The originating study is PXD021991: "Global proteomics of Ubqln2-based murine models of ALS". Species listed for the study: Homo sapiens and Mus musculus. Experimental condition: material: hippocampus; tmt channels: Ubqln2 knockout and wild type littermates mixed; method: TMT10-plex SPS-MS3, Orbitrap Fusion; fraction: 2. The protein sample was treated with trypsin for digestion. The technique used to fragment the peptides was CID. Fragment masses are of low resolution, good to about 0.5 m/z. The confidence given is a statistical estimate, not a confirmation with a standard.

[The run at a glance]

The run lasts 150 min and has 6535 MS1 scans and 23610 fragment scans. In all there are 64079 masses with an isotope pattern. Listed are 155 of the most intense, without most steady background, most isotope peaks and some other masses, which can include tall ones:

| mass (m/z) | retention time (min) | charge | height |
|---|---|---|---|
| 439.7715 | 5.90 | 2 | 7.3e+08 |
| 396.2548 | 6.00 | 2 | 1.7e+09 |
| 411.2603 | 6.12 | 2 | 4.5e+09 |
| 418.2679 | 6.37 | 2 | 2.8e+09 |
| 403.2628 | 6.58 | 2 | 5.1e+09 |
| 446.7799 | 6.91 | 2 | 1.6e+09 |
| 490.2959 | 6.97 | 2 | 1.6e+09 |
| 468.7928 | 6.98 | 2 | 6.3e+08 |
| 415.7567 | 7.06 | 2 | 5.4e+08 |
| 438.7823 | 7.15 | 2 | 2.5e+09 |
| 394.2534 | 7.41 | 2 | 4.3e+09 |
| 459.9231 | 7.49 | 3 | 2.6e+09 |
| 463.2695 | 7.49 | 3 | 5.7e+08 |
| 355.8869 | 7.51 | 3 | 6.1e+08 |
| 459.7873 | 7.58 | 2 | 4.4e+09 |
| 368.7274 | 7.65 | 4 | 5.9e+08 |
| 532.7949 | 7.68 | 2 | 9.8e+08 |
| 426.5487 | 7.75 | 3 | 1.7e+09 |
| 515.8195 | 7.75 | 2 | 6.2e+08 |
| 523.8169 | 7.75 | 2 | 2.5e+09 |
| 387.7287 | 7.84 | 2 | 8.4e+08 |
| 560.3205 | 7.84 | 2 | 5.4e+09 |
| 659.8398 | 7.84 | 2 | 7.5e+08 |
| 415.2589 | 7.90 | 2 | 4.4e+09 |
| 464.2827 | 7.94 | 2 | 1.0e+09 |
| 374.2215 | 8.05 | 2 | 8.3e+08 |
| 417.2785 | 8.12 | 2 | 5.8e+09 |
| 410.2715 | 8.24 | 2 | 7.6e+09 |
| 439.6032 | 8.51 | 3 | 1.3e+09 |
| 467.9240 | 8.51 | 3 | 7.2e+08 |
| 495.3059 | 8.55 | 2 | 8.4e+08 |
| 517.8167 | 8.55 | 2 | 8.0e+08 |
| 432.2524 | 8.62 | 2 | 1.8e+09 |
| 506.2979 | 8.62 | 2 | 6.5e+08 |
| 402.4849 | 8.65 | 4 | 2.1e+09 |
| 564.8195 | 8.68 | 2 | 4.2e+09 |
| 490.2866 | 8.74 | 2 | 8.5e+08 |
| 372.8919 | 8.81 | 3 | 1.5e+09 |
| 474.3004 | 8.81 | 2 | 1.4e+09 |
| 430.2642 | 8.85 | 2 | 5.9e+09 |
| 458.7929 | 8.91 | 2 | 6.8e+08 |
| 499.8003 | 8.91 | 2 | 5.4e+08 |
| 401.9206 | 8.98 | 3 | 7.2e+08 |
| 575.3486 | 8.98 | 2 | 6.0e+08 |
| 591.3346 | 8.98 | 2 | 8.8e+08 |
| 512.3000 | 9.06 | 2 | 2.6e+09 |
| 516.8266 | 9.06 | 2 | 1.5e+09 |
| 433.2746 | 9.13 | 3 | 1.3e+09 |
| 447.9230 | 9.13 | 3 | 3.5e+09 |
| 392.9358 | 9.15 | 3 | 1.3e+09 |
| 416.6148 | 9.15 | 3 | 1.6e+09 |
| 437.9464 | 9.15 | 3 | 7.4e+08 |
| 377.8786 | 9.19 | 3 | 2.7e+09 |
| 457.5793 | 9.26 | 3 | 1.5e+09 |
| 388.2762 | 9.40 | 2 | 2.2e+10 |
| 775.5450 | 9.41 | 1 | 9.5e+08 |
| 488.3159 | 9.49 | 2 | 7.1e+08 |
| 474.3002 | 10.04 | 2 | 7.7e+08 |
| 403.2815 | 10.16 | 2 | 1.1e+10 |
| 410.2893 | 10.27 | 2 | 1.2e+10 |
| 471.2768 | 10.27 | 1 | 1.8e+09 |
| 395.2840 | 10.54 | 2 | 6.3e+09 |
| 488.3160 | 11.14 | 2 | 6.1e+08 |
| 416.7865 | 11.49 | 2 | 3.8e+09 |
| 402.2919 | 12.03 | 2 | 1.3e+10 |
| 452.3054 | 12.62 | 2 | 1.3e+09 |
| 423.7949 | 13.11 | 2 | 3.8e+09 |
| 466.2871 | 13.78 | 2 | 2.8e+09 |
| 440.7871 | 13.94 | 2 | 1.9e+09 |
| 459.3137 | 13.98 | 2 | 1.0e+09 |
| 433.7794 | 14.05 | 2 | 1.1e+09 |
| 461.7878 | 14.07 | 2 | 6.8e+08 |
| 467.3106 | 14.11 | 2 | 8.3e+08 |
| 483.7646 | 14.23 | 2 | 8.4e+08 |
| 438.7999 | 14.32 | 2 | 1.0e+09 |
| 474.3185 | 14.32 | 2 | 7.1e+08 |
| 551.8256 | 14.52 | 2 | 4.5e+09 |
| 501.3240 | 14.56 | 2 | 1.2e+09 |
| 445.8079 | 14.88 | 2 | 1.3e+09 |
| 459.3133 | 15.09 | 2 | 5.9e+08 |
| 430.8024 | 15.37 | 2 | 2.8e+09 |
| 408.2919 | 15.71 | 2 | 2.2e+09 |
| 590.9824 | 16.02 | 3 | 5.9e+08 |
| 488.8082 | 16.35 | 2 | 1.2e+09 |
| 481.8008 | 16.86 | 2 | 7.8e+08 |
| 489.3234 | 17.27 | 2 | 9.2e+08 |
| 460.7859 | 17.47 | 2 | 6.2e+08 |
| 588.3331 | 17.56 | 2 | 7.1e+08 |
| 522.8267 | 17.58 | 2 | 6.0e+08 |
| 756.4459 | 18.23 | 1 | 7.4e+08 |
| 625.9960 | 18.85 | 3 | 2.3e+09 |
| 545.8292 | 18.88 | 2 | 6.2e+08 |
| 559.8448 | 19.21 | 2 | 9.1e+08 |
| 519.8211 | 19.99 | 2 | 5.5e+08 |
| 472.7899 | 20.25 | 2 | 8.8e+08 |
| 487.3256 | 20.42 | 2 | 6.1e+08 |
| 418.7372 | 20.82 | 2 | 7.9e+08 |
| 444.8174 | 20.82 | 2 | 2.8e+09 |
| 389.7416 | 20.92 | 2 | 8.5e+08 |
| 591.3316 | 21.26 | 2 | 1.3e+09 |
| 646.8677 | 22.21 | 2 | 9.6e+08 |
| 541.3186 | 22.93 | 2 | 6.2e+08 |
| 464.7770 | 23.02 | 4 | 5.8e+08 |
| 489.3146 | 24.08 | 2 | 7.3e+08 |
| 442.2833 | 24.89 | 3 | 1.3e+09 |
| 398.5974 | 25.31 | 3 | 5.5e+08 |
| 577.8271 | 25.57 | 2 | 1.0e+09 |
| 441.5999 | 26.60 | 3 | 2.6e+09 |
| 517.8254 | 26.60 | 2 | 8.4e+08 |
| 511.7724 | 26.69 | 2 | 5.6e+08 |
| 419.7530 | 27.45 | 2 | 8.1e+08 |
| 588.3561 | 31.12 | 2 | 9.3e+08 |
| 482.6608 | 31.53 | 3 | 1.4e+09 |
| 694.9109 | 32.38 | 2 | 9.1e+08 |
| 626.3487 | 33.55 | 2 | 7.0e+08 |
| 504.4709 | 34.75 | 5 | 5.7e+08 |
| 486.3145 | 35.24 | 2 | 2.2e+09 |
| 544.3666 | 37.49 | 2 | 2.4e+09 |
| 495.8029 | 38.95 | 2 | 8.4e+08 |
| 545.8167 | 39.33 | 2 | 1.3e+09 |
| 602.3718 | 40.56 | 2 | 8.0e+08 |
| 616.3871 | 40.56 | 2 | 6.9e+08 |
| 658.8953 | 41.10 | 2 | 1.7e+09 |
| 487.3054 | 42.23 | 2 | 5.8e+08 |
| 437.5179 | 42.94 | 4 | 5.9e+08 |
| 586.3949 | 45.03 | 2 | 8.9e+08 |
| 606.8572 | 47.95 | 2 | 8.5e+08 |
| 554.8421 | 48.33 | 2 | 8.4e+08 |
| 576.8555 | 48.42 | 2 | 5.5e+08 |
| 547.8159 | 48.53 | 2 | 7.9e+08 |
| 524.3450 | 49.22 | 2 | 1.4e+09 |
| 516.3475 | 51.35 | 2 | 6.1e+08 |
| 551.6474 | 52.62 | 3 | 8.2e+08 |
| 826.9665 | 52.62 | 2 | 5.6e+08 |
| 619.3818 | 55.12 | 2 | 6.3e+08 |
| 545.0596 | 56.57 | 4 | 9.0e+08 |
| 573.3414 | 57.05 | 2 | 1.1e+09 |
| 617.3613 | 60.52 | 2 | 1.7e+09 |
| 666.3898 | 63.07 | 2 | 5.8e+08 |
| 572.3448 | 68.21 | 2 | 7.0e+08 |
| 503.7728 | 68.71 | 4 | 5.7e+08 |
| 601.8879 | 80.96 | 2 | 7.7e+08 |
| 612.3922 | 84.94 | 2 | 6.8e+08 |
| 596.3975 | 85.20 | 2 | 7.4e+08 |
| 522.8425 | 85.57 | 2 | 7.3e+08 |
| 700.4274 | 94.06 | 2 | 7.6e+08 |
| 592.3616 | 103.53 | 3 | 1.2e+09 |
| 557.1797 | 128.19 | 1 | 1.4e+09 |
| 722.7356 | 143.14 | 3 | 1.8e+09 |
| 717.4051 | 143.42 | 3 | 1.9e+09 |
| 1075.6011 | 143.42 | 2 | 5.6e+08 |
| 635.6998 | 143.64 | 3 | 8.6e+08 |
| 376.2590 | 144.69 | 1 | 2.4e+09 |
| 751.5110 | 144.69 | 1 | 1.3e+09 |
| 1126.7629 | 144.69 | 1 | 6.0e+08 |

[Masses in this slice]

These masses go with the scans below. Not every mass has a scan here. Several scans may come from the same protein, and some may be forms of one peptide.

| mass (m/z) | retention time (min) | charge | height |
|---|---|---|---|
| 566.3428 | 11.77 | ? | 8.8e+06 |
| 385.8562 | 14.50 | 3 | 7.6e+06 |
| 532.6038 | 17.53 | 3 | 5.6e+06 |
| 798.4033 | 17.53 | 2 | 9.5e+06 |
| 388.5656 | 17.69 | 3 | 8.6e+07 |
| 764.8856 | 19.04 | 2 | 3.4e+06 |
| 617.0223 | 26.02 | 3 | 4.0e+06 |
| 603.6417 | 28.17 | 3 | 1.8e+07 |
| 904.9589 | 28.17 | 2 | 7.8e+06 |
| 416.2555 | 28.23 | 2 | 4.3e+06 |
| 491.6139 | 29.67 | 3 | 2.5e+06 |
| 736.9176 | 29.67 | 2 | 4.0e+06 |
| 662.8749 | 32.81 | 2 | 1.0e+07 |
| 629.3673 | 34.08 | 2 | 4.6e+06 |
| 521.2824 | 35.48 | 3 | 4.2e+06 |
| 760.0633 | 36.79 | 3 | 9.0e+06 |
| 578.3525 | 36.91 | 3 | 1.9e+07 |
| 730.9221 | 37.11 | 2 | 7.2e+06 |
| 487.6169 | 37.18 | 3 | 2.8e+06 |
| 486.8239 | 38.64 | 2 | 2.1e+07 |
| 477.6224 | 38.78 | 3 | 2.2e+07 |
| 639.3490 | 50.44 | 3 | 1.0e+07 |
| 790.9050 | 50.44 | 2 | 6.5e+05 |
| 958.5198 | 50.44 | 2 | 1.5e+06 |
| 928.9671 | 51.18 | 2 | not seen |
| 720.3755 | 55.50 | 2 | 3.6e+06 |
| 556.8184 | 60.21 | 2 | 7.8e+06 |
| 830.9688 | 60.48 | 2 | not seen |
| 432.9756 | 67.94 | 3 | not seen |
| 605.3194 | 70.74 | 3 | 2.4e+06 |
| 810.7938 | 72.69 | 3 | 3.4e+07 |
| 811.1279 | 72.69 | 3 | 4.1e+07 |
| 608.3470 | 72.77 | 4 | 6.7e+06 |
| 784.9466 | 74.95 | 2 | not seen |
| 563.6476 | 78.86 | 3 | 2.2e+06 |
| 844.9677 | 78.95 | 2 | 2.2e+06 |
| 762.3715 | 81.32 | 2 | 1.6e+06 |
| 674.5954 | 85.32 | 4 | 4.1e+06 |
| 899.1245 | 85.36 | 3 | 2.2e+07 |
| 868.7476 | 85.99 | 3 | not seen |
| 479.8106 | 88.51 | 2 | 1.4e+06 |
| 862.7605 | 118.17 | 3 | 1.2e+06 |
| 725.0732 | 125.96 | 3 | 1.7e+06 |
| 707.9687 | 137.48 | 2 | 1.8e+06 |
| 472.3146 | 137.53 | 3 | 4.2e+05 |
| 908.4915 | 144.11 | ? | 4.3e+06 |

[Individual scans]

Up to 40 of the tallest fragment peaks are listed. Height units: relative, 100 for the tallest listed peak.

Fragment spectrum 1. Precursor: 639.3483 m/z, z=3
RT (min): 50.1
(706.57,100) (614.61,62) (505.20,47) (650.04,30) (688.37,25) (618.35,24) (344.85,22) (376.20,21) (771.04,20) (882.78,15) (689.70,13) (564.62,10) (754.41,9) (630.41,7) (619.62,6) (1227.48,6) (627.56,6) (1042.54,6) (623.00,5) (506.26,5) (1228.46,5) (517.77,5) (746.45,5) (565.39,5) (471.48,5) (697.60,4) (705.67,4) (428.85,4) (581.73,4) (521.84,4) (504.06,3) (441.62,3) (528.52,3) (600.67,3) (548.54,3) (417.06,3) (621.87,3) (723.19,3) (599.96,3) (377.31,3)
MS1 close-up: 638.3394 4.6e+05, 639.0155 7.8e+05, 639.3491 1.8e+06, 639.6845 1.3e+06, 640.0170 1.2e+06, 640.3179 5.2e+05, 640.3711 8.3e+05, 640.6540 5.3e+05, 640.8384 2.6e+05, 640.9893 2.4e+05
Proposed peptide: (+229.16)-QLGPEGAC(+57.02)QQLEK(+229.16) (99%)
Fragment matches:
- y1 +K(+229.16), 376.20
- y2 +E, 505.20
- y3 +L, 618.35
- y4 +Q, 746.45
- y6 2+ +C(+57.02)Q, 517.77
- y8 2+ +GA, 581.73
- b2 +(+229.16)-QL, 471.48
- b5 +GPE, 754.41
- b8 +GAC(+57.02), 1042.54
- b8 2+, 521.84
- b10 2+ +QQ, 650.04
- b11 2+ +L, 706.57
- b12 2+ or y12-H2O 2+, 771.04
- y1 isotope, 377.31
- y2 isotope, 506.26

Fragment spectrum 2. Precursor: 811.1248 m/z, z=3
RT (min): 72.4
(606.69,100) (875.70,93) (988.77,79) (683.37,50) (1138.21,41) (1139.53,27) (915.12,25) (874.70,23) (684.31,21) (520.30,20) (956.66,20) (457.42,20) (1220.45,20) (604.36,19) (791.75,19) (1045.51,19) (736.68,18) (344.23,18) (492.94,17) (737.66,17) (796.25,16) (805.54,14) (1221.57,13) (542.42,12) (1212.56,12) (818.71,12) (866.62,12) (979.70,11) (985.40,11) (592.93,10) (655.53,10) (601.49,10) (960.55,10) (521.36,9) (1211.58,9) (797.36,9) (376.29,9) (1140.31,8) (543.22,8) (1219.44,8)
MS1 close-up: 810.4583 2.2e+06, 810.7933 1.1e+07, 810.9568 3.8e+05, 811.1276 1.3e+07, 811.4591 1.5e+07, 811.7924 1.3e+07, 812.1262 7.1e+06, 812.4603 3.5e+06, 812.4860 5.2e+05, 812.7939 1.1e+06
Proposed peptide: (+229.16)-DK(+229.16)PAN(+0.98)VQPYYLYGSK(+229.16) (45%); (+229.16)-DK(+229.16)PANVQ(+0.98)PYYLYGSK(+229.16) (40%)
Fragment matches under the best match:
- y1 +K(+229.16), 376.29
- y3 +GS, 520.30
- y4 +Y, 683.37
- y5 +L, 796.25
- y8 +PYY, 1219.44
- b7, 1212.56
- b7 2+, 606.69
- b8 2+ +P, 655.53
- b9 2+ +Y, 736.68
- b10 2+ +Y, 818.71
- b12 2+ +LY, 956.66
- y8-H2O 2+, 601.49
- b5 or b13 2+, 985.40
- y3 isotope, 521.36
- y4 isotope, 684.31
- y5 isotope, 797.36

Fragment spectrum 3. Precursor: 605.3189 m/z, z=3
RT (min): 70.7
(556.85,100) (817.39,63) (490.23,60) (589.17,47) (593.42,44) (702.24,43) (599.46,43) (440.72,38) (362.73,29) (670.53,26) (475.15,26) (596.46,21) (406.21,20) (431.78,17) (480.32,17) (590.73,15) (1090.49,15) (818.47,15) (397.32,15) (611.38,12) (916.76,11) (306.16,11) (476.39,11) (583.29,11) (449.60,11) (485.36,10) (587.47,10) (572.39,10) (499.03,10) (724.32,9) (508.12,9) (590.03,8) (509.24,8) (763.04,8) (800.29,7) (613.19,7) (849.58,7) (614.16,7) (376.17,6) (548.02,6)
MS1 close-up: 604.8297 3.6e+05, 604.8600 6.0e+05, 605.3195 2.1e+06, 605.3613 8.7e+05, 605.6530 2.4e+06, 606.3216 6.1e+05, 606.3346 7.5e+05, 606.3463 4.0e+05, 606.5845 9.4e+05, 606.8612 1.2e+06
Proposed peptide: (+229.16)-LHMLSSVDLNGQDR (99%)
Fragment matches:
- y4, 475.15
- y5 +N, 589.17
- y6 +L, 702.24
- y7 +D, 817.39
- y10 +SSV, 1090.49
- b2 +(+229.16)-LH, 480.32
- b3 +M, 611.38
- b3 2+, 306.16
- b4 +L, 724.32
- b4 2+, 362.73
- b5 2+ +S, 406.21
- b8 2+ +SVD, 556.85
- b9 2+ +L, 613.19
- b10 2+ +N, 670.53
- b12 2+ +GQ, 763.04
- y7-NH3, 800.29
- b7-H2O 2+, 490.23
- b8-H2O 2+, 548.02
- a3, 583.29
- b3-H2O or y11-H2O 2+, 593.42
- prec-H2O 3+, 599.46
- y5 isotope, 590.03
- y7 isotope, 818.47

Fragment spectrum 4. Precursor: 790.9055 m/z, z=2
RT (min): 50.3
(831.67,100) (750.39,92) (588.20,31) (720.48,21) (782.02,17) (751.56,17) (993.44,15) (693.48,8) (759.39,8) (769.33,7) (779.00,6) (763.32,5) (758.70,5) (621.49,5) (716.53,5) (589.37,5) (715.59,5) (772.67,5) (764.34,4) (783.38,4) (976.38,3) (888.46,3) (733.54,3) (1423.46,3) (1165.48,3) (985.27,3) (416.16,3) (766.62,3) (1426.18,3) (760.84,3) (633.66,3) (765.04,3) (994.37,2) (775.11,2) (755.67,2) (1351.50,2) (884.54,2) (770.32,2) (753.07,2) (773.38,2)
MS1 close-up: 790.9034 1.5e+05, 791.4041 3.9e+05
Proposed peptide: (+229.16)-WGDQDGPPPGLGR (99%)
Fragment matches:
- y7, 693.48
- y8 +G, 750.39
- y10 +QD, 993.44
- y12 +GD, 1165.48
- b1 +(+229.16)-W, 416.16
- b3 +GD, 588.20
- b4 +Q, 716.53
- b5 +D, 831.67
- b6 +G, 888.46
- b7 +P, 985.27
- y8-NH3, 733.54
- prec-H2O 2+, 782.02
- b3 isotope, 589.37
- y8 isotope, 751.56
- y10 isotope, 994.37

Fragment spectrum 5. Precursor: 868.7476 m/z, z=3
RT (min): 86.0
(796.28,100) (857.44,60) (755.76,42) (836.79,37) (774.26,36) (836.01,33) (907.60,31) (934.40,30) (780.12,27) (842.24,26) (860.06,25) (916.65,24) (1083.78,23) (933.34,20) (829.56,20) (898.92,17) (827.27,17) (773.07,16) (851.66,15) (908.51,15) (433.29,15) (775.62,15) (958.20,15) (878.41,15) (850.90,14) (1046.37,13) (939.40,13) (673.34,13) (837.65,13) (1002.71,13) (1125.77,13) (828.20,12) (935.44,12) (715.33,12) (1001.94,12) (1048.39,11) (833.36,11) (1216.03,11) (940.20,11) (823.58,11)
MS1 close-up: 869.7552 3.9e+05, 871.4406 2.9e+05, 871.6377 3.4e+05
Proposed peptide: (+229.16)-LHGLN(+0.98)INYNC(+57.02)EIC(+57.02)GNYTYR (30%); (+229.16)-LHGLNIN(+0.98)YNC(+57.02)EIC(+57.02)GNYTYR (10%); (+229.16)-LHGLNINYN(+0.98)C(+57.02)EIC(+57.02)GNYTYR (5%)
Fragment matches under the best match:
- y6, 773.07
- y7 +C(+57.02), 933.34
- y8 +I, 1046.37
- b6, 878.41
- b10 2+, 715.33
- b11 2+ +E, 780.12
- b12 2+ +I, 836.79
- b13 2+ +C(+57.02), 916.65
- b15 2+ +GN, 1001.94
- b16 2+ +Y, 1083.78
- b18 2+ +TY, 1216.03
- b13-H2O 2+, 907.60

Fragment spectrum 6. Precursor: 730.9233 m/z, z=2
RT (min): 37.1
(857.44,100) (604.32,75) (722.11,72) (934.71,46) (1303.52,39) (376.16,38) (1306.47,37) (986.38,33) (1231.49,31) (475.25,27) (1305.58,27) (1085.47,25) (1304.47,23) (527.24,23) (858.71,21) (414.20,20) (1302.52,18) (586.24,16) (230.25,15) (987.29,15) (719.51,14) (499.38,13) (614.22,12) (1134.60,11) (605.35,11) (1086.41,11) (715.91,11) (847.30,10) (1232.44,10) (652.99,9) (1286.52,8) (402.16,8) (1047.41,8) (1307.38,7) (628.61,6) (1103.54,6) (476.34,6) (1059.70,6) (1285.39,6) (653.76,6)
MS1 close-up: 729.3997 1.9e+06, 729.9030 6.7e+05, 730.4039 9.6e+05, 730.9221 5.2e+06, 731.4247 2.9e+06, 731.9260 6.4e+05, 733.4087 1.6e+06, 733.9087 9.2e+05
Proposed peptide: (+229.16)-PSLSQDEVK(+229.16) (99%)
Fragment matches:
- y1 +K(+229.16), 376.16
- y2 +V, 475.25
- y3 +E, 604.32
- y4 +D, 719.51
- y5 +Q, 847.30
- y7 +LS, 1047.41
- y8 +S, 1134.60
- b2 +(+229.16)-PS, 414.20
- b3 +L, 527.24
- b4 +S, 614.22
- b6 +QD, 857.44
- b7 +E, 986.38
- b8 +V, 1085.47
- a3, 499.38
- y3-H2O or a4, 586.24
- prec-H2O 2+, 722.11
- y2 isotope, 476.34
- y3 isotope, 605.35
- b7 isotope, 987.29
- b8 isotope, 1086.41

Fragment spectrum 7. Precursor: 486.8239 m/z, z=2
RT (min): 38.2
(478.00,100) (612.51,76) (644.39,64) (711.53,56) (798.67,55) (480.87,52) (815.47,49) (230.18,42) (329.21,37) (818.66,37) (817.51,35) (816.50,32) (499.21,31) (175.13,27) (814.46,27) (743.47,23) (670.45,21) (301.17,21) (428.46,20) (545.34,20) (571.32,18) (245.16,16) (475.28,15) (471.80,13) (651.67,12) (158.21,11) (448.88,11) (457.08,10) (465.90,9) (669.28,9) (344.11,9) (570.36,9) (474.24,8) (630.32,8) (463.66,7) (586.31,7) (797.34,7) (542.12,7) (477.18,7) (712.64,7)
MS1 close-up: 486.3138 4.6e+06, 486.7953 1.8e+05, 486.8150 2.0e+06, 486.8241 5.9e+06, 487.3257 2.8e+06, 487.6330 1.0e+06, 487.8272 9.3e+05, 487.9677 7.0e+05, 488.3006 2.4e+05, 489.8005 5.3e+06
Proposed peptide: (+229.16)-VVAIVSR (99%)
Fragment matches:
- y1 +R, 175.13
- y4 +IVS, 474.24
- y5 +A, 545.34
- y6 +V, 644.39
- b1 +(+229.16)-V, 329.21
- b2 +V, 428.46
- b3 +A, 499.21
- b4 +I, 612.51
- b5 +V, 711.53
- b6 +S, 798.67
- y2-NH3, 245.16
- y3-NH3, 344.11
- a1, 301.17
- prec-H2O 2+, 478.00
- b5 isotope, 712.64

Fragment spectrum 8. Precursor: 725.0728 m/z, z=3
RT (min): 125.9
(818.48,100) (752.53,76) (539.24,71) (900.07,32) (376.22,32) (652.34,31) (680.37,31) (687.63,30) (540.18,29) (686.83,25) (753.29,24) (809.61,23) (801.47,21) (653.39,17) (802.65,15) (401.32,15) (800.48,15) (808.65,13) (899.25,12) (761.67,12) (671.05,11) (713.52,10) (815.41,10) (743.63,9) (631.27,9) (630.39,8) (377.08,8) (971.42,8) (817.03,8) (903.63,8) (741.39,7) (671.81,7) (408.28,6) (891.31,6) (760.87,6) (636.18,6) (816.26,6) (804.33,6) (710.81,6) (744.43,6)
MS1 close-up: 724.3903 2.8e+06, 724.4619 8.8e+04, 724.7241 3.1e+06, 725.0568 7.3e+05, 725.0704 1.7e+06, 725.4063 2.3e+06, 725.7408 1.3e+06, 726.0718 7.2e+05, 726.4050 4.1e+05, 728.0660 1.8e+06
Proposed peptide: (+229.16)-VIIWTEN(+0.98)GQSYIYK(+229.16) (70%); (+229.16)-VIIWTENGQSYIYK(+229.16) via the M+1 peak (20%); (+229.16)-VIIWTENGQ(+0.98)SYIYK(+229.16) (5%)
Fragment matches under the best match:
- y1 +K(+229.16), 376.22
- y2 +Y, 539.24
- y3 +I, 652.34
- y4 +Y, 815.41
- y4 2+, 408.28
- b4, 741.39
- b6 +TE, 971.42
- b9 2+ +N(+0.98)GQ, 636.18
- b11 2+ +SY, 761.67
- b13 2+ +IY, 899.25
- b10-H2O 2+, 671.05
- b11-H2O 2+, 752.53
- a4, 713.52
- y1 isotope, 377.08
- y2 isotope, 540.18
- y3 isotope, 653.39
- y4 isotope, 816.26

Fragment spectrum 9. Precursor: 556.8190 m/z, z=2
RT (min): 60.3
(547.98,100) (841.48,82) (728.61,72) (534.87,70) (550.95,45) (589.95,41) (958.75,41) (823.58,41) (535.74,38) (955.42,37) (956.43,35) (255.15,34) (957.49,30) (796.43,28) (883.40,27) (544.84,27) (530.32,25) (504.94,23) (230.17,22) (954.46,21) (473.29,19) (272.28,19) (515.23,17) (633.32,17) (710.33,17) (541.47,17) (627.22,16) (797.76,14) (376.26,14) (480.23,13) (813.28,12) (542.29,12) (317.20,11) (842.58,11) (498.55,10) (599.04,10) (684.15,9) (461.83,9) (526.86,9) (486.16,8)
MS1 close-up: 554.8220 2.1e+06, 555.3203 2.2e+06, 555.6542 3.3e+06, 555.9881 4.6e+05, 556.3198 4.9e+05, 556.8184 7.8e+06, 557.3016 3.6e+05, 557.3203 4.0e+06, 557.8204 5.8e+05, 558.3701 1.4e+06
Proposed peptide: (+229.16)-SYFTIPR (99%)
Fragment matches:
- y2 +PR, 272.28
- y4 +TI, 486.16
- y5 +F, 633.32
- y6 +Y, 796.43
- b1 +(+229.16)-S, 317.20
- b2 +Y, 480.23
- b3 +F, 627.22
- b4 +T, 728.61
- b5 +I, 841.48
- b4-H2O, 710.33
- prec-H2O 2+, 547.98
- b5 isotope, 842.58

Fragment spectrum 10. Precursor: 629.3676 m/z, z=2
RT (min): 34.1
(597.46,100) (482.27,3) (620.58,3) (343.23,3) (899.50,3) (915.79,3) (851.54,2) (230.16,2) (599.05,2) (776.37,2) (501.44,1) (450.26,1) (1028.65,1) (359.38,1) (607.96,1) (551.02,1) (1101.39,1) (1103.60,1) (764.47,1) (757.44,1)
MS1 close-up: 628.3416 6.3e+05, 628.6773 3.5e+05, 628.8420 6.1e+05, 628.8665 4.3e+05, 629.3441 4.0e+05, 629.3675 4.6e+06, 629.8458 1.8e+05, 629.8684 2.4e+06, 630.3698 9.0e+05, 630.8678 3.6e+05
Proposed peptide: (+229.16)-ISAAM(+15.99)YK(+229.16) (65%)
Fragment matches:
- y6, 915.79
- b1 +(+229.16)-I, 343.23
- prec-H2O 2+, 620.58

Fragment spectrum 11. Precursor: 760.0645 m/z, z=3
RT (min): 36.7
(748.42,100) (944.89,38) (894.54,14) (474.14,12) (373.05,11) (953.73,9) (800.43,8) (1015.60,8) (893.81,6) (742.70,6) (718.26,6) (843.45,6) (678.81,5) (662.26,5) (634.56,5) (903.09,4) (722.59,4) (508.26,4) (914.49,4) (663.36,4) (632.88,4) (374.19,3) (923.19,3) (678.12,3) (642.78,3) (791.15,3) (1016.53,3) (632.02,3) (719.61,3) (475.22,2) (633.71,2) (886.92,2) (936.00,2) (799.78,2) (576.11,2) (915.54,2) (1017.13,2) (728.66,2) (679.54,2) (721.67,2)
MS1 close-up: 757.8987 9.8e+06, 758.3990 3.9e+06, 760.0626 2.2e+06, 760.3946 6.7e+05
Proposed peptide: (+229.16)-SNISSPVTPTAASSSSTTPTR (90%)
Fragment matches:
- y3 +PTR, 373.05
- y4 +T, 474.14
- y6 +ST, 662.26
- y9 +SSS, 923.19
- b5, 718.26
- b7 +PV, 914.49
- b8 +T, 1015.60
- b11 2+ +PTA, 642.78
- b17 2+, 903.09
- b18 2+ +T, 953.73
- b18-H2O 2+, 944.89
- y3 isotope, 374.19
- y4 isotope, 475.22
- b7 isotope, 915.54
- b8 isotope, 1016.53

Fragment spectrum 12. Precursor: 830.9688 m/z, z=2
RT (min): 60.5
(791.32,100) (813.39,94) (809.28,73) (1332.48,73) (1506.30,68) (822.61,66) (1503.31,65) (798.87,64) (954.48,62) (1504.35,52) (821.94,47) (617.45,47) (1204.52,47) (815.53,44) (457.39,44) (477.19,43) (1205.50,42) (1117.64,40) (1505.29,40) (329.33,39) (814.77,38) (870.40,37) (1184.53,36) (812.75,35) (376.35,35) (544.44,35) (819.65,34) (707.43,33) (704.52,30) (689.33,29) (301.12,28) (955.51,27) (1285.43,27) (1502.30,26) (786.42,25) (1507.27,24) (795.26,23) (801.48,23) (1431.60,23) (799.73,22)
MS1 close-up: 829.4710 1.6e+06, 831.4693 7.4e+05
Proposed peptide: (+229.16)-VQSYYSNLTK(+229.16) (99%)
Fragment matches:
- y1 +K(+229.16), 376.35
- y2 +T, 477.19
- y4 +NL, 704.52
- y5 +S, 791.32
- y6 +Y, 954.48
- y7 +Y, 1117.64
- y8 +S, 1204.52
- y9 +Q, 1332.48
- b1 +(+229.16)-V, 329.33
- b2 +Q, 457.39
- b3 +S, 544.44
- b4 +Y, 707.43
- b5 +Y, 870.40
- b8 +SNL, 1184.53
- b9 +T, 1285.43
- b4-H2O, 689.33
- a1, 301.12
- prec-H2O 2+, 821.94
- y6 isotope, 955.51
- y8 isotope, 1205.50

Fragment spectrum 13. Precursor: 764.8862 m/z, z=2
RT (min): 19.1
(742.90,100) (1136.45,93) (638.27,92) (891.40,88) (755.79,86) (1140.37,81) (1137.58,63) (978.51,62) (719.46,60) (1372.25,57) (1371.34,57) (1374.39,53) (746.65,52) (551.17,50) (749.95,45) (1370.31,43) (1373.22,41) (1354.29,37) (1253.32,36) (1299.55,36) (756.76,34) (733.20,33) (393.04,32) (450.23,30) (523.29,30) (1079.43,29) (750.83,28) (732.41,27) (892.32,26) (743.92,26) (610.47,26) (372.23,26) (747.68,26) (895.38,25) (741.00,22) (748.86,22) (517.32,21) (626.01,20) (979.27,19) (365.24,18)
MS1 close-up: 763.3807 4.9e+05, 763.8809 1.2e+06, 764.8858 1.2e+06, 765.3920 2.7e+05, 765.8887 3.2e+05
Proposed peptide: (+229.16)-YGTSPC(+57.02)SSAITR (99%)
Fragment matches:
- y8, 891.40
- y9 +S, 978.51
- y10 +T, 1079.43
- y11 +G, 1136.45
- b1 +(+229.16)-Y, 393.04
- b2 +G, 450.23
- b3 +T, 551.17
- b4 +S, 638.27
- b6 +PC(+57.02), 895.38
- b9 +SSA, 1140.37
- b10 +I, 1253.32
- y3-NH3, 372.23
- a1, 365.24
- a3, 523.29
- prec-H2O 2+, 755.79
- y8 isotope, 892.32
- y11 isotope, 1137.58

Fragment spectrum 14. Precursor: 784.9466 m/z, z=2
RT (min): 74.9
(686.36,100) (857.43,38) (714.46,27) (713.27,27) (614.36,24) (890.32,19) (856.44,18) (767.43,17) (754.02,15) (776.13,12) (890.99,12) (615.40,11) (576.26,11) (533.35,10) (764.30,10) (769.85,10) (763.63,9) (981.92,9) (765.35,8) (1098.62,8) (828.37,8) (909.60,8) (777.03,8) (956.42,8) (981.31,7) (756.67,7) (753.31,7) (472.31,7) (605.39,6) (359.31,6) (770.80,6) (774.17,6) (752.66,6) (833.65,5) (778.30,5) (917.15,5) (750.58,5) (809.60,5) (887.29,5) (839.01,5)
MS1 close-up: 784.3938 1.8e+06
Proposed peptide: (+229.16)-ELAAVPPELTGSR (90%)
Fragment matches:
- y5, 533.35
- y8 +PPE, 856.44
- b1 +(+229.16)-E, 359.31
- b2 +L, 472.31
- b4 +AA, 614.36
- b5 +V, 713.27
- prec-H2O 2+, 776.13
- b4 isotope, 615.40

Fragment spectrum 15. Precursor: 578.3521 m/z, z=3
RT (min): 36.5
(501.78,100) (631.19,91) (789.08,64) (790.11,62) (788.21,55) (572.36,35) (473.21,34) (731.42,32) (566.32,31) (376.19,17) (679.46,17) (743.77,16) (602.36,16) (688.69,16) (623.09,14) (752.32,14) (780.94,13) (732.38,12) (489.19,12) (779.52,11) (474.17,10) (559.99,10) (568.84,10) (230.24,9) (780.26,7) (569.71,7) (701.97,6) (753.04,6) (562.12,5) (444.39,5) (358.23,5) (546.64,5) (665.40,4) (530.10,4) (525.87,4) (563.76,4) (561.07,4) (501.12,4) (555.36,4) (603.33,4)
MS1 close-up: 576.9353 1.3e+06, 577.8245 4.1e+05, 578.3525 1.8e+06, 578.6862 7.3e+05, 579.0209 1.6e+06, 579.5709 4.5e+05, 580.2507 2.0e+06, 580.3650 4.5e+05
Proposed peptide: (+229.16)-QDGK(+229.16)DEIIK(+229.16) (99%)
Fragment matches:
- y1 +K(+229.16), 376.19
- y2 +I, 489.19
- y3 +I, 602.36
- y4 +E, 731.42
- y7 2+ +GK(+229.16)D, 631.19
- y8 2+ +D, 688.69
- b2 +(+229.16)-QD, 473.21
- b3 +G, 530.10
- b4 2+ +K(+229.16), 444.39
- b5 2+ +D, 501.78
- b6 2+ +E, 566.32
- b7 2+ +I, 623.09
- b8 2+ or y8-H2O 2+, 679.46
- prec-H2O 3+, 572.36
- b2 isotope, 474.17
- y3 isotope, 603.33
- y4 isotope, 732.38

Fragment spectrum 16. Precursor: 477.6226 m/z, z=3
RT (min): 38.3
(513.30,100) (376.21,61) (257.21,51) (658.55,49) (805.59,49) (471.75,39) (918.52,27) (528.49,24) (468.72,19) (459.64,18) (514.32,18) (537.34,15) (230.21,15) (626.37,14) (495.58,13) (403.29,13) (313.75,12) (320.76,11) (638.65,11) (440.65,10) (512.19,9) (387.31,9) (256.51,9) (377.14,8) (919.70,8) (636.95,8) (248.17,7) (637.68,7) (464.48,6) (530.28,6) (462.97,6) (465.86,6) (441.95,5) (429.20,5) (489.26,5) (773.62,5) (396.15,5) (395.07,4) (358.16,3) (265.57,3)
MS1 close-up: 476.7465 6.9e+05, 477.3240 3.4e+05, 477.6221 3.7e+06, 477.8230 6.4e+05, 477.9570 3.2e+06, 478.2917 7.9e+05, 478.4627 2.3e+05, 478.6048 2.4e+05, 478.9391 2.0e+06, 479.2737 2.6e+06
Proposed peptide: (+229.16)-QATQFLHK(+229.16) (99%)
Fragment matches:
- y1 +K(+229.16), 376.21
- y2 +H, 513.30
- y2 2+, 257.21
- y3 +L, 626.37
- y3 2+, 313.75
- y4 +F, 773.62
- y4 2+, 387.31
- y7 2+ +ATQ, 537.34
- b1 +(+229.16)-Q, 358.16
- b2 +A, 429.20
- b3 +T, 530.28
- b4 +Q, 658.55
- b5 +F, 805.59
- b5 2+, 403.29
- b6 +L, 918.52
- b6 2+, 459.64
- b3-H2O, 512.19
- b4-H2O 2+, 320.76
- b7 2+ or y7-H2O 2+, 528.49
- prec-H2O 3+, 471.75
- y1 isotope, 377.14
- y2 isotope, 514.32
- b6 isotope, 919.70

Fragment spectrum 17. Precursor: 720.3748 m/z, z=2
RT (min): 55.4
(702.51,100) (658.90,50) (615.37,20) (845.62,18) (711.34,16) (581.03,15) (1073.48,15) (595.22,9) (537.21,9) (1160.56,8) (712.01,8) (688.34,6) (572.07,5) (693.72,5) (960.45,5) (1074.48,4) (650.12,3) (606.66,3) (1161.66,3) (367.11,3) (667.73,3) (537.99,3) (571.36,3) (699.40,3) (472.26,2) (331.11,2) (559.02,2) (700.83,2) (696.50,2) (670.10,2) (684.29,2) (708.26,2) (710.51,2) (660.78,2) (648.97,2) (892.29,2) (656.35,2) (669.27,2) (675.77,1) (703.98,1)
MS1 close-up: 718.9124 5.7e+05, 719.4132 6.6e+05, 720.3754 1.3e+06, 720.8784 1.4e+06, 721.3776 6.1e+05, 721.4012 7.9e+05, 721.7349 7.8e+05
Proposed peptide: (+229.16)-GLSASTVDLSSSS (90%)
Fragment matches:
- y4, 367.11
- y6 +DL, 595.22
- b7, 845.62
- b8 +D, 960.45
- b9 +L, 1073.48
- b10 +S, 1160.56
- prec-H2O 2+, 711.34
- b9 isotope, 1074.48
- b10 isotope, 1161.66

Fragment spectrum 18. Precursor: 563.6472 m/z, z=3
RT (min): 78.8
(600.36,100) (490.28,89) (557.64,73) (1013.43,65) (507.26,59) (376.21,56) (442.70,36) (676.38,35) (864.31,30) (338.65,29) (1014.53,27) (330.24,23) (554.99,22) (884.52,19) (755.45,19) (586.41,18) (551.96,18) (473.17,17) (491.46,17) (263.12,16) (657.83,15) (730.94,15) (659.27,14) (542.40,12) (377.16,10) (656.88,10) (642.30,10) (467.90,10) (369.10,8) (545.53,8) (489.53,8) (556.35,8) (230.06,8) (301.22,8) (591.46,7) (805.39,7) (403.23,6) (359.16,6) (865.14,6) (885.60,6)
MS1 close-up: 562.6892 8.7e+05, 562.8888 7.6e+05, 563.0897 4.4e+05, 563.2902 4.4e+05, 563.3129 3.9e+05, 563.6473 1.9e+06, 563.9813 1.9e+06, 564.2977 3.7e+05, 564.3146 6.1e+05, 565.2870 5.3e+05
Proposed peptide: (+229.16)-EPVSLEEWNK(+229.16) (99%)
Fragment matches:
- y1 +K(+229.16), 376.21
- y2 +N, 490.28
- y3 +W, 676.38
- y3 2+, 338.65
- y4 +E, 805.39
- y4 2+, 403.23
- y5 2+ +E, 467.90
- b1 +(+229.16)-E, 359.16
- b4 +PVS, 642.30
- b5 +L, 755.45
- b6 +E, 884.52
- b6 2+, 442.70
- b7 +E, 1013.43
- b7 2+, 507.26
- b8 2+ +W, 600.36
- y2-NH3, 473.17
- y3-NH3, 659.27
- y9-H2O 2+, 656.88
- b5-H2O 2+, 369.10
- b8-H2O 2+, 591.46
- prec-H2O 3+, 557.64
- y1 isotope, 377.16
- y2 isotope, 491.46
- b6 isotope, 885.60
- b7 isotope, 1014.53

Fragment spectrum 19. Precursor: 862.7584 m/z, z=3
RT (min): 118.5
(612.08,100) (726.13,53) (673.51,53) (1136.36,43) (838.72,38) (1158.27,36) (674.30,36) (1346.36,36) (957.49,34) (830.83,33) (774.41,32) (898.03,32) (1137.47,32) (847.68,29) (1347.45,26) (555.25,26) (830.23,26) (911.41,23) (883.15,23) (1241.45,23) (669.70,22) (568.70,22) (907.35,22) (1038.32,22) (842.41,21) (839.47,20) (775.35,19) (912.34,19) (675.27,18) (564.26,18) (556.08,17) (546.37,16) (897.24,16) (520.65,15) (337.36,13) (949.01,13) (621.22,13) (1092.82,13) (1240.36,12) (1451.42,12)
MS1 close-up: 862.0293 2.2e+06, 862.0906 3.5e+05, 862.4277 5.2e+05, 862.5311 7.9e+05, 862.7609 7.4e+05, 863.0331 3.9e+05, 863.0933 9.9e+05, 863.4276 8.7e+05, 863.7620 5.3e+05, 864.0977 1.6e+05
Proposed peptide: (+229.16)-LQTHDESSLPLPQPS(+79.97)PFMPR (70%)
Fragment matches:
- y7, 911.41
- y9 +PQ, 1136.36
- y9 2+, 568.70
- y11 +PL, 1346.36
- b8 2+, 564.26
- b9 +L, 1240.36
- b9 2+, 621.22
- b10 2+ +P, 669.70
- b11 2+ +L, 726.13
- b13 2+ +PQ, 838.72
- b17 2+, 1092.82
- b18 2+ +M, 1158.27
- y9-H3PO4, 1038.32
- b7 2+ or y8 2+, 520.65
- b3-NH3 or b8-H2O 2+, 555.25
- y11 2+ or y18-H3PO4 3+, 673.51
- prec-H3PO4 3+, 830.23
- y9 isotope, 1137.47
- y11 isotope, 1347.45

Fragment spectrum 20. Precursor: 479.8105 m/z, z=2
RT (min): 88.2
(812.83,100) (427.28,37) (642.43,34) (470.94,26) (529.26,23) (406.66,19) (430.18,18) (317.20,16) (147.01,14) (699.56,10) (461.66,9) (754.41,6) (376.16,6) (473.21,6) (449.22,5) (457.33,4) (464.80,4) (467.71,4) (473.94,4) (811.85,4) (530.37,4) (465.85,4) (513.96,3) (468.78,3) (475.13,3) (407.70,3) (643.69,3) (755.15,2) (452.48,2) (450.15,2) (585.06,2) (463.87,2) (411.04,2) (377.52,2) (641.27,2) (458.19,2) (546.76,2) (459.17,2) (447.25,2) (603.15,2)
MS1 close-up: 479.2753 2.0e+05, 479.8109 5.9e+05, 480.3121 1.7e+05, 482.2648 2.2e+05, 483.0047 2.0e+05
Proposed peptide: (+229.16)-SLVIGLQ (95%)
Fragment matches:
- y1 +Q, 147.01
- y6, 642.43
- b5, 699.56
- b6 +L, 812.83
- y3 or b1, 317.20
- b2 or y4, 430.18
- b3 or y5, 529.26
- prec-H2O 2+, 470.94

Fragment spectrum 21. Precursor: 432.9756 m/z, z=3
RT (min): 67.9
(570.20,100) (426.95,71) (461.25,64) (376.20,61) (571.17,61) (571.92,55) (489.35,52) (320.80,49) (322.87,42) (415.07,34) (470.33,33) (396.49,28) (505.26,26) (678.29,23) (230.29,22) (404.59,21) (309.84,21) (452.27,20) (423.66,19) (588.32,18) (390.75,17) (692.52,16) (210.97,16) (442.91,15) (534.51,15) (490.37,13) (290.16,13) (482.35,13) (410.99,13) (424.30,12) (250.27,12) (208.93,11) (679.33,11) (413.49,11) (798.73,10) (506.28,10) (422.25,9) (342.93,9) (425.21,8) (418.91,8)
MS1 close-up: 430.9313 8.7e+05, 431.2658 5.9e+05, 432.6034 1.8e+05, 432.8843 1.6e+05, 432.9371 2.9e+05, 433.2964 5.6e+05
Proposed peptide: (+229.16)-LRPLVIK(+229.16) (95%)
Fragment matches:
- y1 +K(+229.16), 376.20
- y2 +I, 489.35
- y3 +V, 588.32
- b2 2+ +(+229.16)-LR, 250.27
- b5 2+ +PLV, 404.59
- b6 2+ +I, 461.25
- b2-NH3, 482.35
- b6-H2O 2+, 452.27
- prec-H2O 3+, 426.95
- y2 isotope, 490.37

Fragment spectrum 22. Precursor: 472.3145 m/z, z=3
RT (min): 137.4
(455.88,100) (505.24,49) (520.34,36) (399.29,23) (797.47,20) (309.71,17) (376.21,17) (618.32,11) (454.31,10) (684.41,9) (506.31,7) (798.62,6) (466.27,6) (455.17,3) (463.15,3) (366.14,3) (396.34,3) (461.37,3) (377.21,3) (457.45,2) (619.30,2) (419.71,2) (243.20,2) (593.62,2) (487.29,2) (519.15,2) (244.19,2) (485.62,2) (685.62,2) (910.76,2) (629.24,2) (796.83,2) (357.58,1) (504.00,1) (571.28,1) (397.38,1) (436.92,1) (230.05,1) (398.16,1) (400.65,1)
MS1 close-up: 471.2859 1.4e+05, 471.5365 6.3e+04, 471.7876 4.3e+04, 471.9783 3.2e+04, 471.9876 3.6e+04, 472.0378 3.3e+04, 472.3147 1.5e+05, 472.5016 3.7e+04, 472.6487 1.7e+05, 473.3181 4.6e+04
Proposed peptide: (+229.16)-VIEILIEK(+229.16) (90%); (+229.16)-VLELLLEK(+229.16) (5%)
Fragment matches under the best match:
- y1 +K(+229.16), 376.21
- y2 +E, 505.24
- y3 +I, 618.32
- y3 2+, 309.71
- y4 2+ +L, 366.14
- b4, 684.41
- b5 +L, 797.47
- b5 2+, 399.29
- b6 2+ +I, 455.88
- b7 2+ +E, 520.34
- prec-H2O 3+, 466.27
- y1 isotope, 377.21
- y2 isotope, 506.31
- y3 isotope, 619.30
- b5 isotope, 798.62

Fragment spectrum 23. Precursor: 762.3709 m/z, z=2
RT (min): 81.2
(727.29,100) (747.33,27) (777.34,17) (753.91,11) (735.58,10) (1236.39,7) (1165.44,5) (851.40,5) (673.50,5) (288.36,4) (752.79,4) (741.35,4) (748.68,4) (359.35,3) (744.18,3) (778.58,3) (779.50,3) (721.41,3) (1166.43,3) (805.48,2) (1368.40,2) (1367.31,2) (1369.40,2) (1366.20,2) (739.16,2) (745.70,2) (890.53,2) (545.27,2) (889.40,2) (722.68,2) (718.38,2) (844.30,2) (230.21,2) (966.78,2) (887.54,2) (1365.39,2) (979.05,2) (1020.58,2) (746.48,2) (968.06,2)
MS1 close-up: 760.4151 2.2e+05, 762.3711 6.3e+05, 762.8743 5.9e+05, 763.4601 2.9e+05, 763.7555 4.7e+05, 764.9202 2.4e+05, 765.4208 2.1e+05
Proposed peptide: (+229.16)-EWSDWSSELR (99%)
Fragment matches:
- y2 +LR, 288.36
- y6, 777.34
- y9 +WSD, 1165.44
- b1 +(+229.16)-E, 359.35
- b2 +W, 545.27
- b4 +SD, 747.33
- b8, 1236.39
- y9 isotope, 1166.43

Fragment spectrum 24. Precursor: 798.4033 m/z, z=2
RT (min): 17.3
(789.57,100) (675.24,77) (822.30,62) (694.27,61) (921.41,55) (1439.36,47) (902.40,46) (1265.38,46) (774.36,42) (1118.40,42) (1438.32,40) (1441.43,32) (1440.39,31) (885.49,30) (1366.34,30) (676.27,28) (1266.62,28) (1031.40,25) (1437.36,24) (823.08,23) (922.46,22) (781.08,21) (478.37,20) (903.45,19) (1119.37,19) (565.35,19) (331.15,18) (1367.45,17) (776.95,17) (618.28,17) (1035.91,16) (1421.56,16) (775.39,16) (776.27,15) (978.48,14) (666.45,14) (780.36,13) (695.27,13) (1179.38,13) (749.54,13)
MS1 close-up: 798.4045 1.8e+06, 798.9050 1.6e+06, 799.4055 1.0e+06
Proposed peptide: (+229.16)-TFSEQVGGGSGGAGR (99%)
Fragment matches:
- y8, 618.28
- y9 +G, 675.24
- y10 +V, 774.36
- y11 +Q, 902.40
- y12 +E, 1031.40
- y13 +S, 1118.40
- y14 +F, 1265.38
- b1 +(+229.16)-T, 331.15
- b2 +F, 478.37
- b3 +S, 565.35
- b4 +E, 694.27
- b5 +Q, 822.30
- b6 +V, 921.41
- b7 +G, 978.48
- b10 +GGS, 1179.38
- b14, 1421.56
- prec-H2O 2+, 789.57
- b4 isotope, 695.27
- y10 isotope, 775.39
- b6 isotope, 922.46
- y13 isotope, 1119.37

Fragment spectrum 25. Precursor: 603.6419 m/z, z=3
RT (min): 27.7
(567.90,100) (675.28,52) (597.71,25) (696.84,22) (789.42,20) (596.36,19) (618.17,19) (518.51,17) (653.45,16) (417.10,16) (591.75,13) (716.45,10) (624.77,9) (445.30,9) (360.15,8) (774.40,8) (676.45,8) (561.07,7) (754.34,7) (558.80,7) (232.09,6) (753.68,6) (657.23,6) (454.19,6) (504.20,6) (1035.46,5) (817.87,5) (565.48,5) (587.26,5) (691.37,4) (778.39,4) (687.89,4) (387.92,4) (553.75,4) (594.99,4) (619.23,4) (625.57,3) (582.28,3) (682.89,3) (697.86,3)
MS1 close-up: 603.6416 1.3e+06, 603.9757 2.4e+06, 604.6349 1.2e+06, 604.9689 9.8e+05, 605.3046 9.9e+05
Against scan 24, this peptide measures about 213.11 Da heavier. Recurring here: scan 24's y8, y9 and y10. Moved by the same mass: scan 24's b2 to 691.37 (b5 here), b3 to 778.39 (b6 here), b5 to 1035.46 (b8 here).
Proposed peptide: (+229.16)-AAATFSEQVGGGSGGAGR (99%)
Fragment matches:
- y2 +GR, 232.09
- y4 +GA, 360.15
- y5 +G, 417.10
- y6 +S, 504.20
- y8 +GG, 618.17
- y9 +G, 675.28
- y10 +V, 774.40
- y10 2+, 387.92
- b5, 691.37
- b6 +S, 778.39
- b8 +EQ, 1035.46
- b8 2+, 518.51
- b9 2+ +V, 567.90
- b10 2+ +G, 596.36
- b12 2+ +GG, 653.45
- b13 2+ +S, 696.84
- b16 2+ +GGA, 789.42
- b17 2+ +G, 817.87
- y9-H2O, 657.23
- b9-H2O 2+, 558.80
- b10-H2O 2+, 587.26
- b13-H2O 2+, 687.89
- b14-H2O 2+, 716.45
- prec-H2O 3+, 597.71
- y8 isotope, 619.23
- y9 isotope, 676.45

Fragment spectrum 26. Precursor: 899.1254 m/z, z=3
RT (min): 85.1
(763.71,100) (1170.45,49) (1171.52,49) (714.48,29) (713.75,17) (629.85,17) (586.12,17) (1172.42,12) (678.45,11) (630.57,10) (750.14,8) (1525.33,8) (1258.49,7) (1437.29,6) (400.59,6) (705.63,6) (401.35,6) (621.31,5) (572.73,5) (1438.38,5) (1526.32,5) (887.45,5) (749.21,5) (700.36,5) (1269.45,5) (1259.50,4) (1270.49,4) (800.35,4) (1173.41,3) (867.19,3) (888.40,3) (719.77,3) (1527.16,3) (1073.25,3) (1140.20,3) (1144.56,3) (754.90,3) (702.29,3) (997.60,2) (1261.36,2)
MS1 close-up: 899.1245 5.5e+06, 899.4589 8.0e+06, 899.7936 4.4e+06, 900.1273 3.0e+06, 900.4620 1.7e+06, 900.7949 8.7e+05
Proposed peptide: (+229.16)-RGNAGDC(+57.02)LANPAVPWGQGVEIER (99%)
Fragment matches:
- y6, 702.29
- y8 +GQ, 887.45
- y10 +PW, 1170.45
- y10 2+, 586.12
- y11 +V, 1269.45
- b6, 800.35
- b6 2+, 400.59
- b9 +C(+57.02)LA, 1144.56
- b9 2+, 572.73
- b10 +N, 1258.49
- b10 2+, 629.85
- b11 2+ +P, 678.45
- b12 2+ +A, 713.75
- b13 2+ +V, 763.71
- b20 2+, 1140.20
- y8 isotope, 888.40
- b10 isotope, 1259.50
- y11 isotope, 1270.49

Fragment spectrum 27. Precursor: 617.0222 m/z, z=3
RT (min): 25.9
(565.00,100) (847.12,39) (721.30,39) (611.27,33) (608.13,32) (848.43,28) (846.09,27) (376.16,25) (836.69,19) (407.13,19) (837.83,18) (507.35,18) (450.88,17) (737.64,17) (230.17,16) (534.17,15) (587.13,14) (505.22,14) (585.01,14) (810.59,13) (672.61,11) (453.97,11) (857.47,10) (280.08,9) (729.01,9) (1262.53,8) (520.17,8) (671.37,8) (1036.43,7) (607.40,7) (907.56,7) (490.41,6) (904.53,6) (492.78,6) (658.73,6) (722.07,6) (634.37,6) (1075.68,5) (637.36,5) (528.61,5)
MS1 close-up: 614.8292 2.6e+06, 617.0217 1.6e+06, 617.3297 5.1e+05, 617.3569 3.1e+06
Proposed peptide: (+229.16)-K(+229.16)PESIDSEEK(+229.16) (99%)
Fragment matches:
- y1 +K(+229.16), 376.16
- y2 +E, 505.22
- y3 +E, 634.37
- y4 +S, 721.30
- y7 +SID, 1036.43
- y9 +PE, 1262.53
- b3 2+ +(+229.16)-K(+229.16)PE, 407.13
- b4 2+ +S, 450.88
- b5 2+ +I, 507.35
- b6 2+ +D, 565.00
- b7 2+ +S, 608.13
- b8 2+ +E, 672.61
- b9 2+ +E, 737.64
- prec-H2O 3+, 611.27

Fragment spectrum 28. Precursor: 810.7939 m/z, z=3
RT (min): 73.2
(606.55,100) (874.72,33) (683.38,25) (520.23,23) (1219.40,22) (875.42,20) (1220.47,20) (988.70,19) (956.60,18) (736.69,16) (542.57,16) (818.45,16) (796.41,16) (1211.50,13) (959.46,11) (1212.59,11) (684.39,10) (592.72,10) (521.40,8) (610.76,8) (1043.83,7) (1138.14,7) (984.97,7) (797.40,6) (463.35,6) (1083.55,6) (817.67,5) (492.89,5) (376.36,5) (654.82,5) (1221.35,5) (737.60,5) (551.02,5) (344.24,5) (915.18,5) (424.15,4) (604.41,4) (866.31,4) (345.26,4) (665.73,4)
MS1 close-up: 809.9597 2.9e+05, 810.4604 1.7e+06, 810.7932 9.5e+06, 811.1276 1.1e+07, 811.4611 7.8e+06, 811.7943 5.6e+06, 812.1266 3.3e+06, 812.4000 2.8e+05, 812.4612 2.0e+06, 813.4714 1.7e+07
Proposed peptide: (+229.16)-DK(+229.16)PANVQPYYLYGSK(+229.16) (99%)
Fragment matches:
- y1 +K(+229.16), 376.36
- y2 +S, 463.35
- y3 +G, 520.23
- y4 +Y, 683.38
- y5 +L, 796.41
- y6 +Y, 959.46
- y8 +PY, 1219.40
- y8 2+, 610.76
- y14 2+, 1043.83
- b5 2+, 492.89
- b6 +V, 1083.55
- b6 2+, 542.57
- b7 +Q, 1211.50
- b7 2+, 606.55
- b8 2+ +P, 654.82
- b9 2+ +Y, 736.69
- b11 2+ +YL, 874.72
- y3 isotope, 521.40
- y5 isotope, 797.40
- b7 isotope, 1212.59
- y8 isotope, 1220.47

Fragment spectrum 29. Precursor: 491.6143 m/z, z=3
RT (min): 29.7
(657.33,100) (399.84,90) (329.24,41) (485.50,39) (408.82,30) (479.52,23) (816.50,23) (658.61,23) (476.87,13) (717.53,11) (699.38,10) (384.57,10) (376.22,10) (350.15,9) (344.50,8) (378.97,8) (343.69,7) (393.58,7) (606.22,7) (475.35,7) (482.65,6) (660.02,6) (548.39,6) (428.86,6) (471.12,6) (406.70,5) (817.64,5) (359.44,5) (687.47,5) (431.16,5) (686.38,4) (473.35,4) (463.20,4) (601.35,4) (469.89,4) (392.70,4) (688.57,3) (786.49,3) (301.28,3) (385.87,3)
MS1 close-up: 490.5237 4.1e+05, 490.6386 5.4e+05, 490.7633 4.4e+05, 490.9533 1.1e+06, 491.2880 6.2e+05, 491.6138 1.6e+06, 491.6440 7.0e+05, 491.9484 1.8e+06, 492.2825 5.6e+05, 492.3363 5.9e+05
Proposed peptide: (+229.16)-ATTLTVPEQQR (99%)
Fragment matches:
- y3 +QQR, 431.16
- y5 +PE, 657.33
- y5 2+, 329.24
- y6 2+ +V, 378.97
- b1 +(+229.16)-A, 301.28
- b5, 717.53
- b6 +V, 816.50
- b6 2+, 408.82
- y8-H2O 2+, 476.87
- b5-H2O, 699.38
- b5-H2O 2+, 350.15
- b6-H2O 2+, 399.84
- a3, 475.35
- b6 isotope, 817.64

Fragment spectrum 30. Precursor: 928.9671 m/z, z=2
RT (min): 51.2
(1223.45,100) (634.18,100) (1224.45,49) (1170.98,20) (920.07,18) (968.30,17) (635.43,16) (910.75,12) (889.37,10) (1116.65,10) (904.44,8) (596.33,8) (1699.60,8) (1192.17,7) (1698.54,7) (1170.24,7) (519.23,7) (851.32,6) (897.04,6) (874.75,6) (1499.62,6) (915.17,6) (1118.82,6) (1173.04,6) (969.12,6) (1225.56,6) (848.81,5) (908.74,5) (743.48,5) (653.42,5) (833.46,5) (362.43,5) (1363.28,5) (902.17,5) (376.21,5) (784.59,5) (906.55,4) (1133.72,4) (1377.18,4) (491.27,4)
Proposed peptide: (+229.16)-C(+57.02)EDPGTPQFGYK(+229.16) (99%)
Fragment matches:
- y1 +K(+229.16), 376.21
- y3 +GY, 596.33
- y4 +F, 743.48
- y9, 1223.45
- b2 +(+229.16)-C(+57.02)E, 519.23
- b3 +D, 634.18
- b6 +PGT, 889.37
- a2, 491.27
- b7-H2O or y6, 968.30
- prec-H2O 2+, 920.07
- y9 isotope, 1224.45

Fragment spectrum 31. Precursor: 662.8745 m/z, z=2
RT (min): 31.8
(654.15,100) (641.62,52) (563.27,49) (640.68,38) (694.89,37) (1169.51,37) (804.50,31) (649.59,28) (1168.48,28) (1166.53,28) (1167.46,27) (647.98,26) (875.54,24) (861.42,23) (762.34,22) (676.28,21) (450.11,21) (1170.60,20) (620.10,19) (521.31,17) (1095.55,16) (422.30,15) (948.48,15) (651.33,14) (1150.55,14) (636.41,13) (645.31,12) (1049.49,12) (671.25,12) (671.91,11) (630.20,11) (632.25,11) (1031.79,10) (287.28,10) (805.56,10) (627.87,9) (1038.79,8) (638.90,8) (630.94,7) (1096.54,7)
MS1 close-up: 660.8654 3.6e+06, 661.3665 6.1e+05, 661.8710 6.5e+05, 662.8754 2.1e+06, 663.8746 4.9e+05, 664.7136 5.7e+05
Proposed peptide: (+229.16)-GYLLQGSTTR (99%)
Fragment matches:
- y5, 521.31
- y7 +LQ, 762.34
- y8 +L, 875.54
- b1 +(+229.16)-G, 287.28
- b2 +Y, 450.11
- b3 +L, 563.27
- b4 +L, 676.28
- b5 +Q, 804.50
- b6 +G, 861.42
- b7 +S, 948.48
- b8 +T, 1049.49
- b9 +T, 1150.55
- y6-NH3, 632.25
- a2, 422.30
- prec-H2O 2+, 654.15
- b5 isotope, 805.56

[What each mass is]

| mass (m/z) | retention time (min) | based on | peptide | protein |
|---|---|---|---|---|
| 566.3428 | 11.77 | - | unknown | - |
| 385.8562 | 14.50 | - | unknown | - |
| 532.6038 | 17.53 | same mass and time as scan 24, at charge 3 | (+229.16)-TFSEQVGGGSGGAGR | Syn1 |
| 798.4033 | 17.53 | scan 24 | (+229.16)-TFSEQVGGGSGGAGR | Syn1 |
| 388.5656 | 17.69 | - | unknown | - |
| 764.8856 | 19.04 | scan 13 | (+229.16)-YGTSPC(+57.02)SSAITR | Dvl1 |
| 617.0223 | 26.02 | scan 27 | (+229.16)-K(+229.16)PESIDSEEK(+229.16) | Herc2 |
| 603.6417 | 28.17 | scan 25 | (+229.16)-AAATFSEQVGGGSGGAGR | Syn1 |
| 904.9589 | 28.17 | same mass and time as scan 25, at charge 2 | (+229.16)-AAATFSEQVGGGSGGAGR | Syn1 |
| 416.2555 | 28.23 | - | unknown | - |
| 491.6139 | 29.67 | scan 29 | (+229.16)-ATTLTVPEQQR | Rims1 |
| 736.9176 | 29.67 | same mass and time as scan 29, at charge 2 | (+229.16)-ATTLTVPEQQR | Rims1 |
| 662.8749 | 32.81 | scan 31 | (+229.16)-GYLLQGSTTR | Csmd2 |
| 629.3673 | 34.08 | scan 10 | (+229.16)-ISAAM(+15.99)YK(+229.16) (uncertain) | Cyfip2, if the peptide is right |
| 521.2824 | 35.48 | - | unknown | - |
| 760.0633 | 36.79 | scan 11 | (+229.16)-SNISSPVTPTAASSSSTTPTR | Tp53bp1 |
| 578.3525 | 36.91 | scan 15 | (+229.16)-QDGK(+229.16)DEIIK(+229.16) | Cyfip2 |
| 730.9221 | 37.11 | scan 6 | (+229.16)-PSLSQDEVK(+229.16) | Syn1 |
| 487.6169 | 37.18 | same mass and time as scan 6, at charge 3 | (+229.16)-PSLSQDEVK(+229.16) | Syn1 |
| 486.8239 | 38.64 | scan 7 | (+229.16)-VVAIVSR | Rims1 |
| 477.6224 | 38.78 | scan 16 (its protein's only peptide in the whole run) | (+229.16)-QATQFLHK(+229.16) | Nrip2 (rests on one peptide) |
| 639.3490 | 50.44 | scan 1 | (+229.16)-QLGPEGAC(+57.02)QQLEK(+229.16) | Tp53bp1 |
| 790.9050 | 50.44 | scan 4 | (+229.16)-WGDQDGPPPGLGR | Herc2 |
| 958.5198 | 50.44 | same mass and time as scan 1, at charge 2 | (+229.16)-QLGPEGAC(+57.02)QQLEK(+229.16) | Tp53bp1 |
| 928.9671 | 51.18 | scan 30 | (+229.16)-C(+57.02)EDPGTPQFGYK(+229.16) | Csmd2 |
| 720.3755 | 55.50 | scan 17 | (+229.16)-GLSASTVDLSSSS | Klc4 |
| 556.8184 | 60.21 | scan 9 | (+229.16)-SYFTIPR | Dvl1 |
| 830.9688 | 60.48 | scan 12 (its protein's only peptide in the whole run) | (+229.16)-VQSYYSNLTK(+229.16) | Eef2k (rests on one peptide) |
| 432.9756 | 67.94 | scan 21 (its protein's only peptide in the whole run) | (+229.16)-LRPLVIK(+229.16) | Cebpa (or a close relative) (rests on one peptide) |
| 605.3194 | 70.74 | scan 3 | (+229.16)-LHMLSSVDLNGQDR | Vldlr |
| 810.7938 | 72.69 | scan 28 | (+229.16)-DK(+229.16)PANVQPYYLYGSK(+229.16) | Cyfip2 |
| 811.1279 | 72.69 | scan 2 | (+229.16)-DK(+229.16)PAN(+0.98)VQPYYLYGSK(+229.16) (site uncertain) | Cyfip2 |
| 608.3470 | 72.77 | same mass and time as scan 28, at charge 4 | (+229.16)-DK(+229.16)PANVQPYYLYGSK(+229.16) | Cyfip2 |
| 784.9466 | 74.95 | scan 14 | (+229.16)-ELAAVPPELTGSR | Dvl1 (or a close relative) |
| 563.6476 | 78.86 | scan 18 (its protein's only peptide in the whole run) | (+229.16)-EPVSLEEWNK(+229.16) | Tbc1d15 (rests on one peptide) |
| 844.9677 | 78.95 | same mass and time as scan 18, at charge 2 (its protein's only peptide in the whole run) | (+229.16)-EPVSLEEWNK(+229.16) | Tbc1d15 (rests on one peptide) |
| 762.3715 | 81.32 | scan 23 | (+229.16)-EWSDWSSELR | Herc2 |
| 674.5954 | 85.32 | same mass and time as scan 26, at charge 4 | (+229.16)-RGNAGDC(+57.02)LANPAVPWGQGVEIER | Gria2 |
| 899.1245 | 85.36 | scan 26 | (+229.16)-RGNAGDC(+57.02)LANPAVPWGQGVEIER | Gria2 |
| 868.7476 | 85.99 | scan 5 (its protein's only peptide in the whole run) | (+229.16)-LHGLN(+0.98)INYNC(+57.02)EIC(+57.02)GNYTYR (only a guess) | Sf3a3, if the peptide is right (rests on one peptide) |
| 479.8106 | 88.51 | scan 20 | (+229.16)-SLVIGLQ | Syn1 (or a close relative) |
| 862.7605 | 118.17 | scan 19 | (+229.16)-LQTHDESSLPLPQPS(+79.97)PFMPR (uncertain) | Rims1, if the peptide is right |
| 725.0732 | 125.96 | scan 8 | (+229.16)-VIIWTEN(+0.98)GQSYIYK(+229.16) (modification uncertain) | Wdr7 |
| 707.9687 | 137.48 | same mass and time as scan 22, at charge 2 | (+229.16)-VIEILIEK(+229.16) | Wdr7 (or a close relative) |
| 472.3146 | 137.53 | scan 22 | (+229.16)-VIEILIEK(+229.16) | Wdr7 (or a close relative) |
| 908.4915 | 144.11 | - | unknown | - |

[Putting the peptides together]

- Scans 1 and 11: 2 peptides of TP53-binding protein 1 (Tp53bp1, P70399). These scans cover residues 864-876 and 1628-1648 of its 1969 residues.
- Scans 2, 15 and 28: 2 peptides of Cytoplasmic FMR1-interacting protein 2 (Cyfip2, Q5SQX6). These scans cover residues 877-891 and 1188-1196 of its 1253 residues. Scan 10 may belong here too.
- Scans 4, 23 and 27: 3 peptides of E3 ubiquitin-protein ligase HERC2 (Herc2, Q4U2R1). These scans cover residues 1563-1572, 1882-1894 and 3674-3683 of its 4836 residues.
- Scans 6, 20, 24 and 25: 4 peptides of Synapsin-1 (Syn1, O88935). These scans cover residues 91-108, 200-206 and 681-689 of its 706 residues. 1 of the peptides could also come from a close relative.
- Scans 7 and 29: 2 peptides of Regulating synaptic membrane exocytosis protein 1 (Rims1, Q99NE5). These scans cover residues 770-780 and 1209-1215 of its 1463 residues. Scan 19 may belong here too.
- Scans 8 and 22: 2 peptides of WD repeat-containing protein 7 (Wdr7, Q920I9). These scans cover residues 271-284 and 1308-1315 of its 1489 residues. 1 of the peptides could also come from a close relative.
- Scans 9, 13 and 14: 3 peptides of Segment polarity protein dishevelled homolog DVL-1 (Dvl1, P51141). These scans cover residues 345-351, 377-388 and 665-677 of its 695 residues. 1 of the peptides could also come from a close relative.
- Scans 30 and 31: 2 peptides of CUB and Sushi multiple domains 2 (Csmd2, V9GX34). These scans cover residues 1256-1267 and 3285-3294 of its 3611 residues.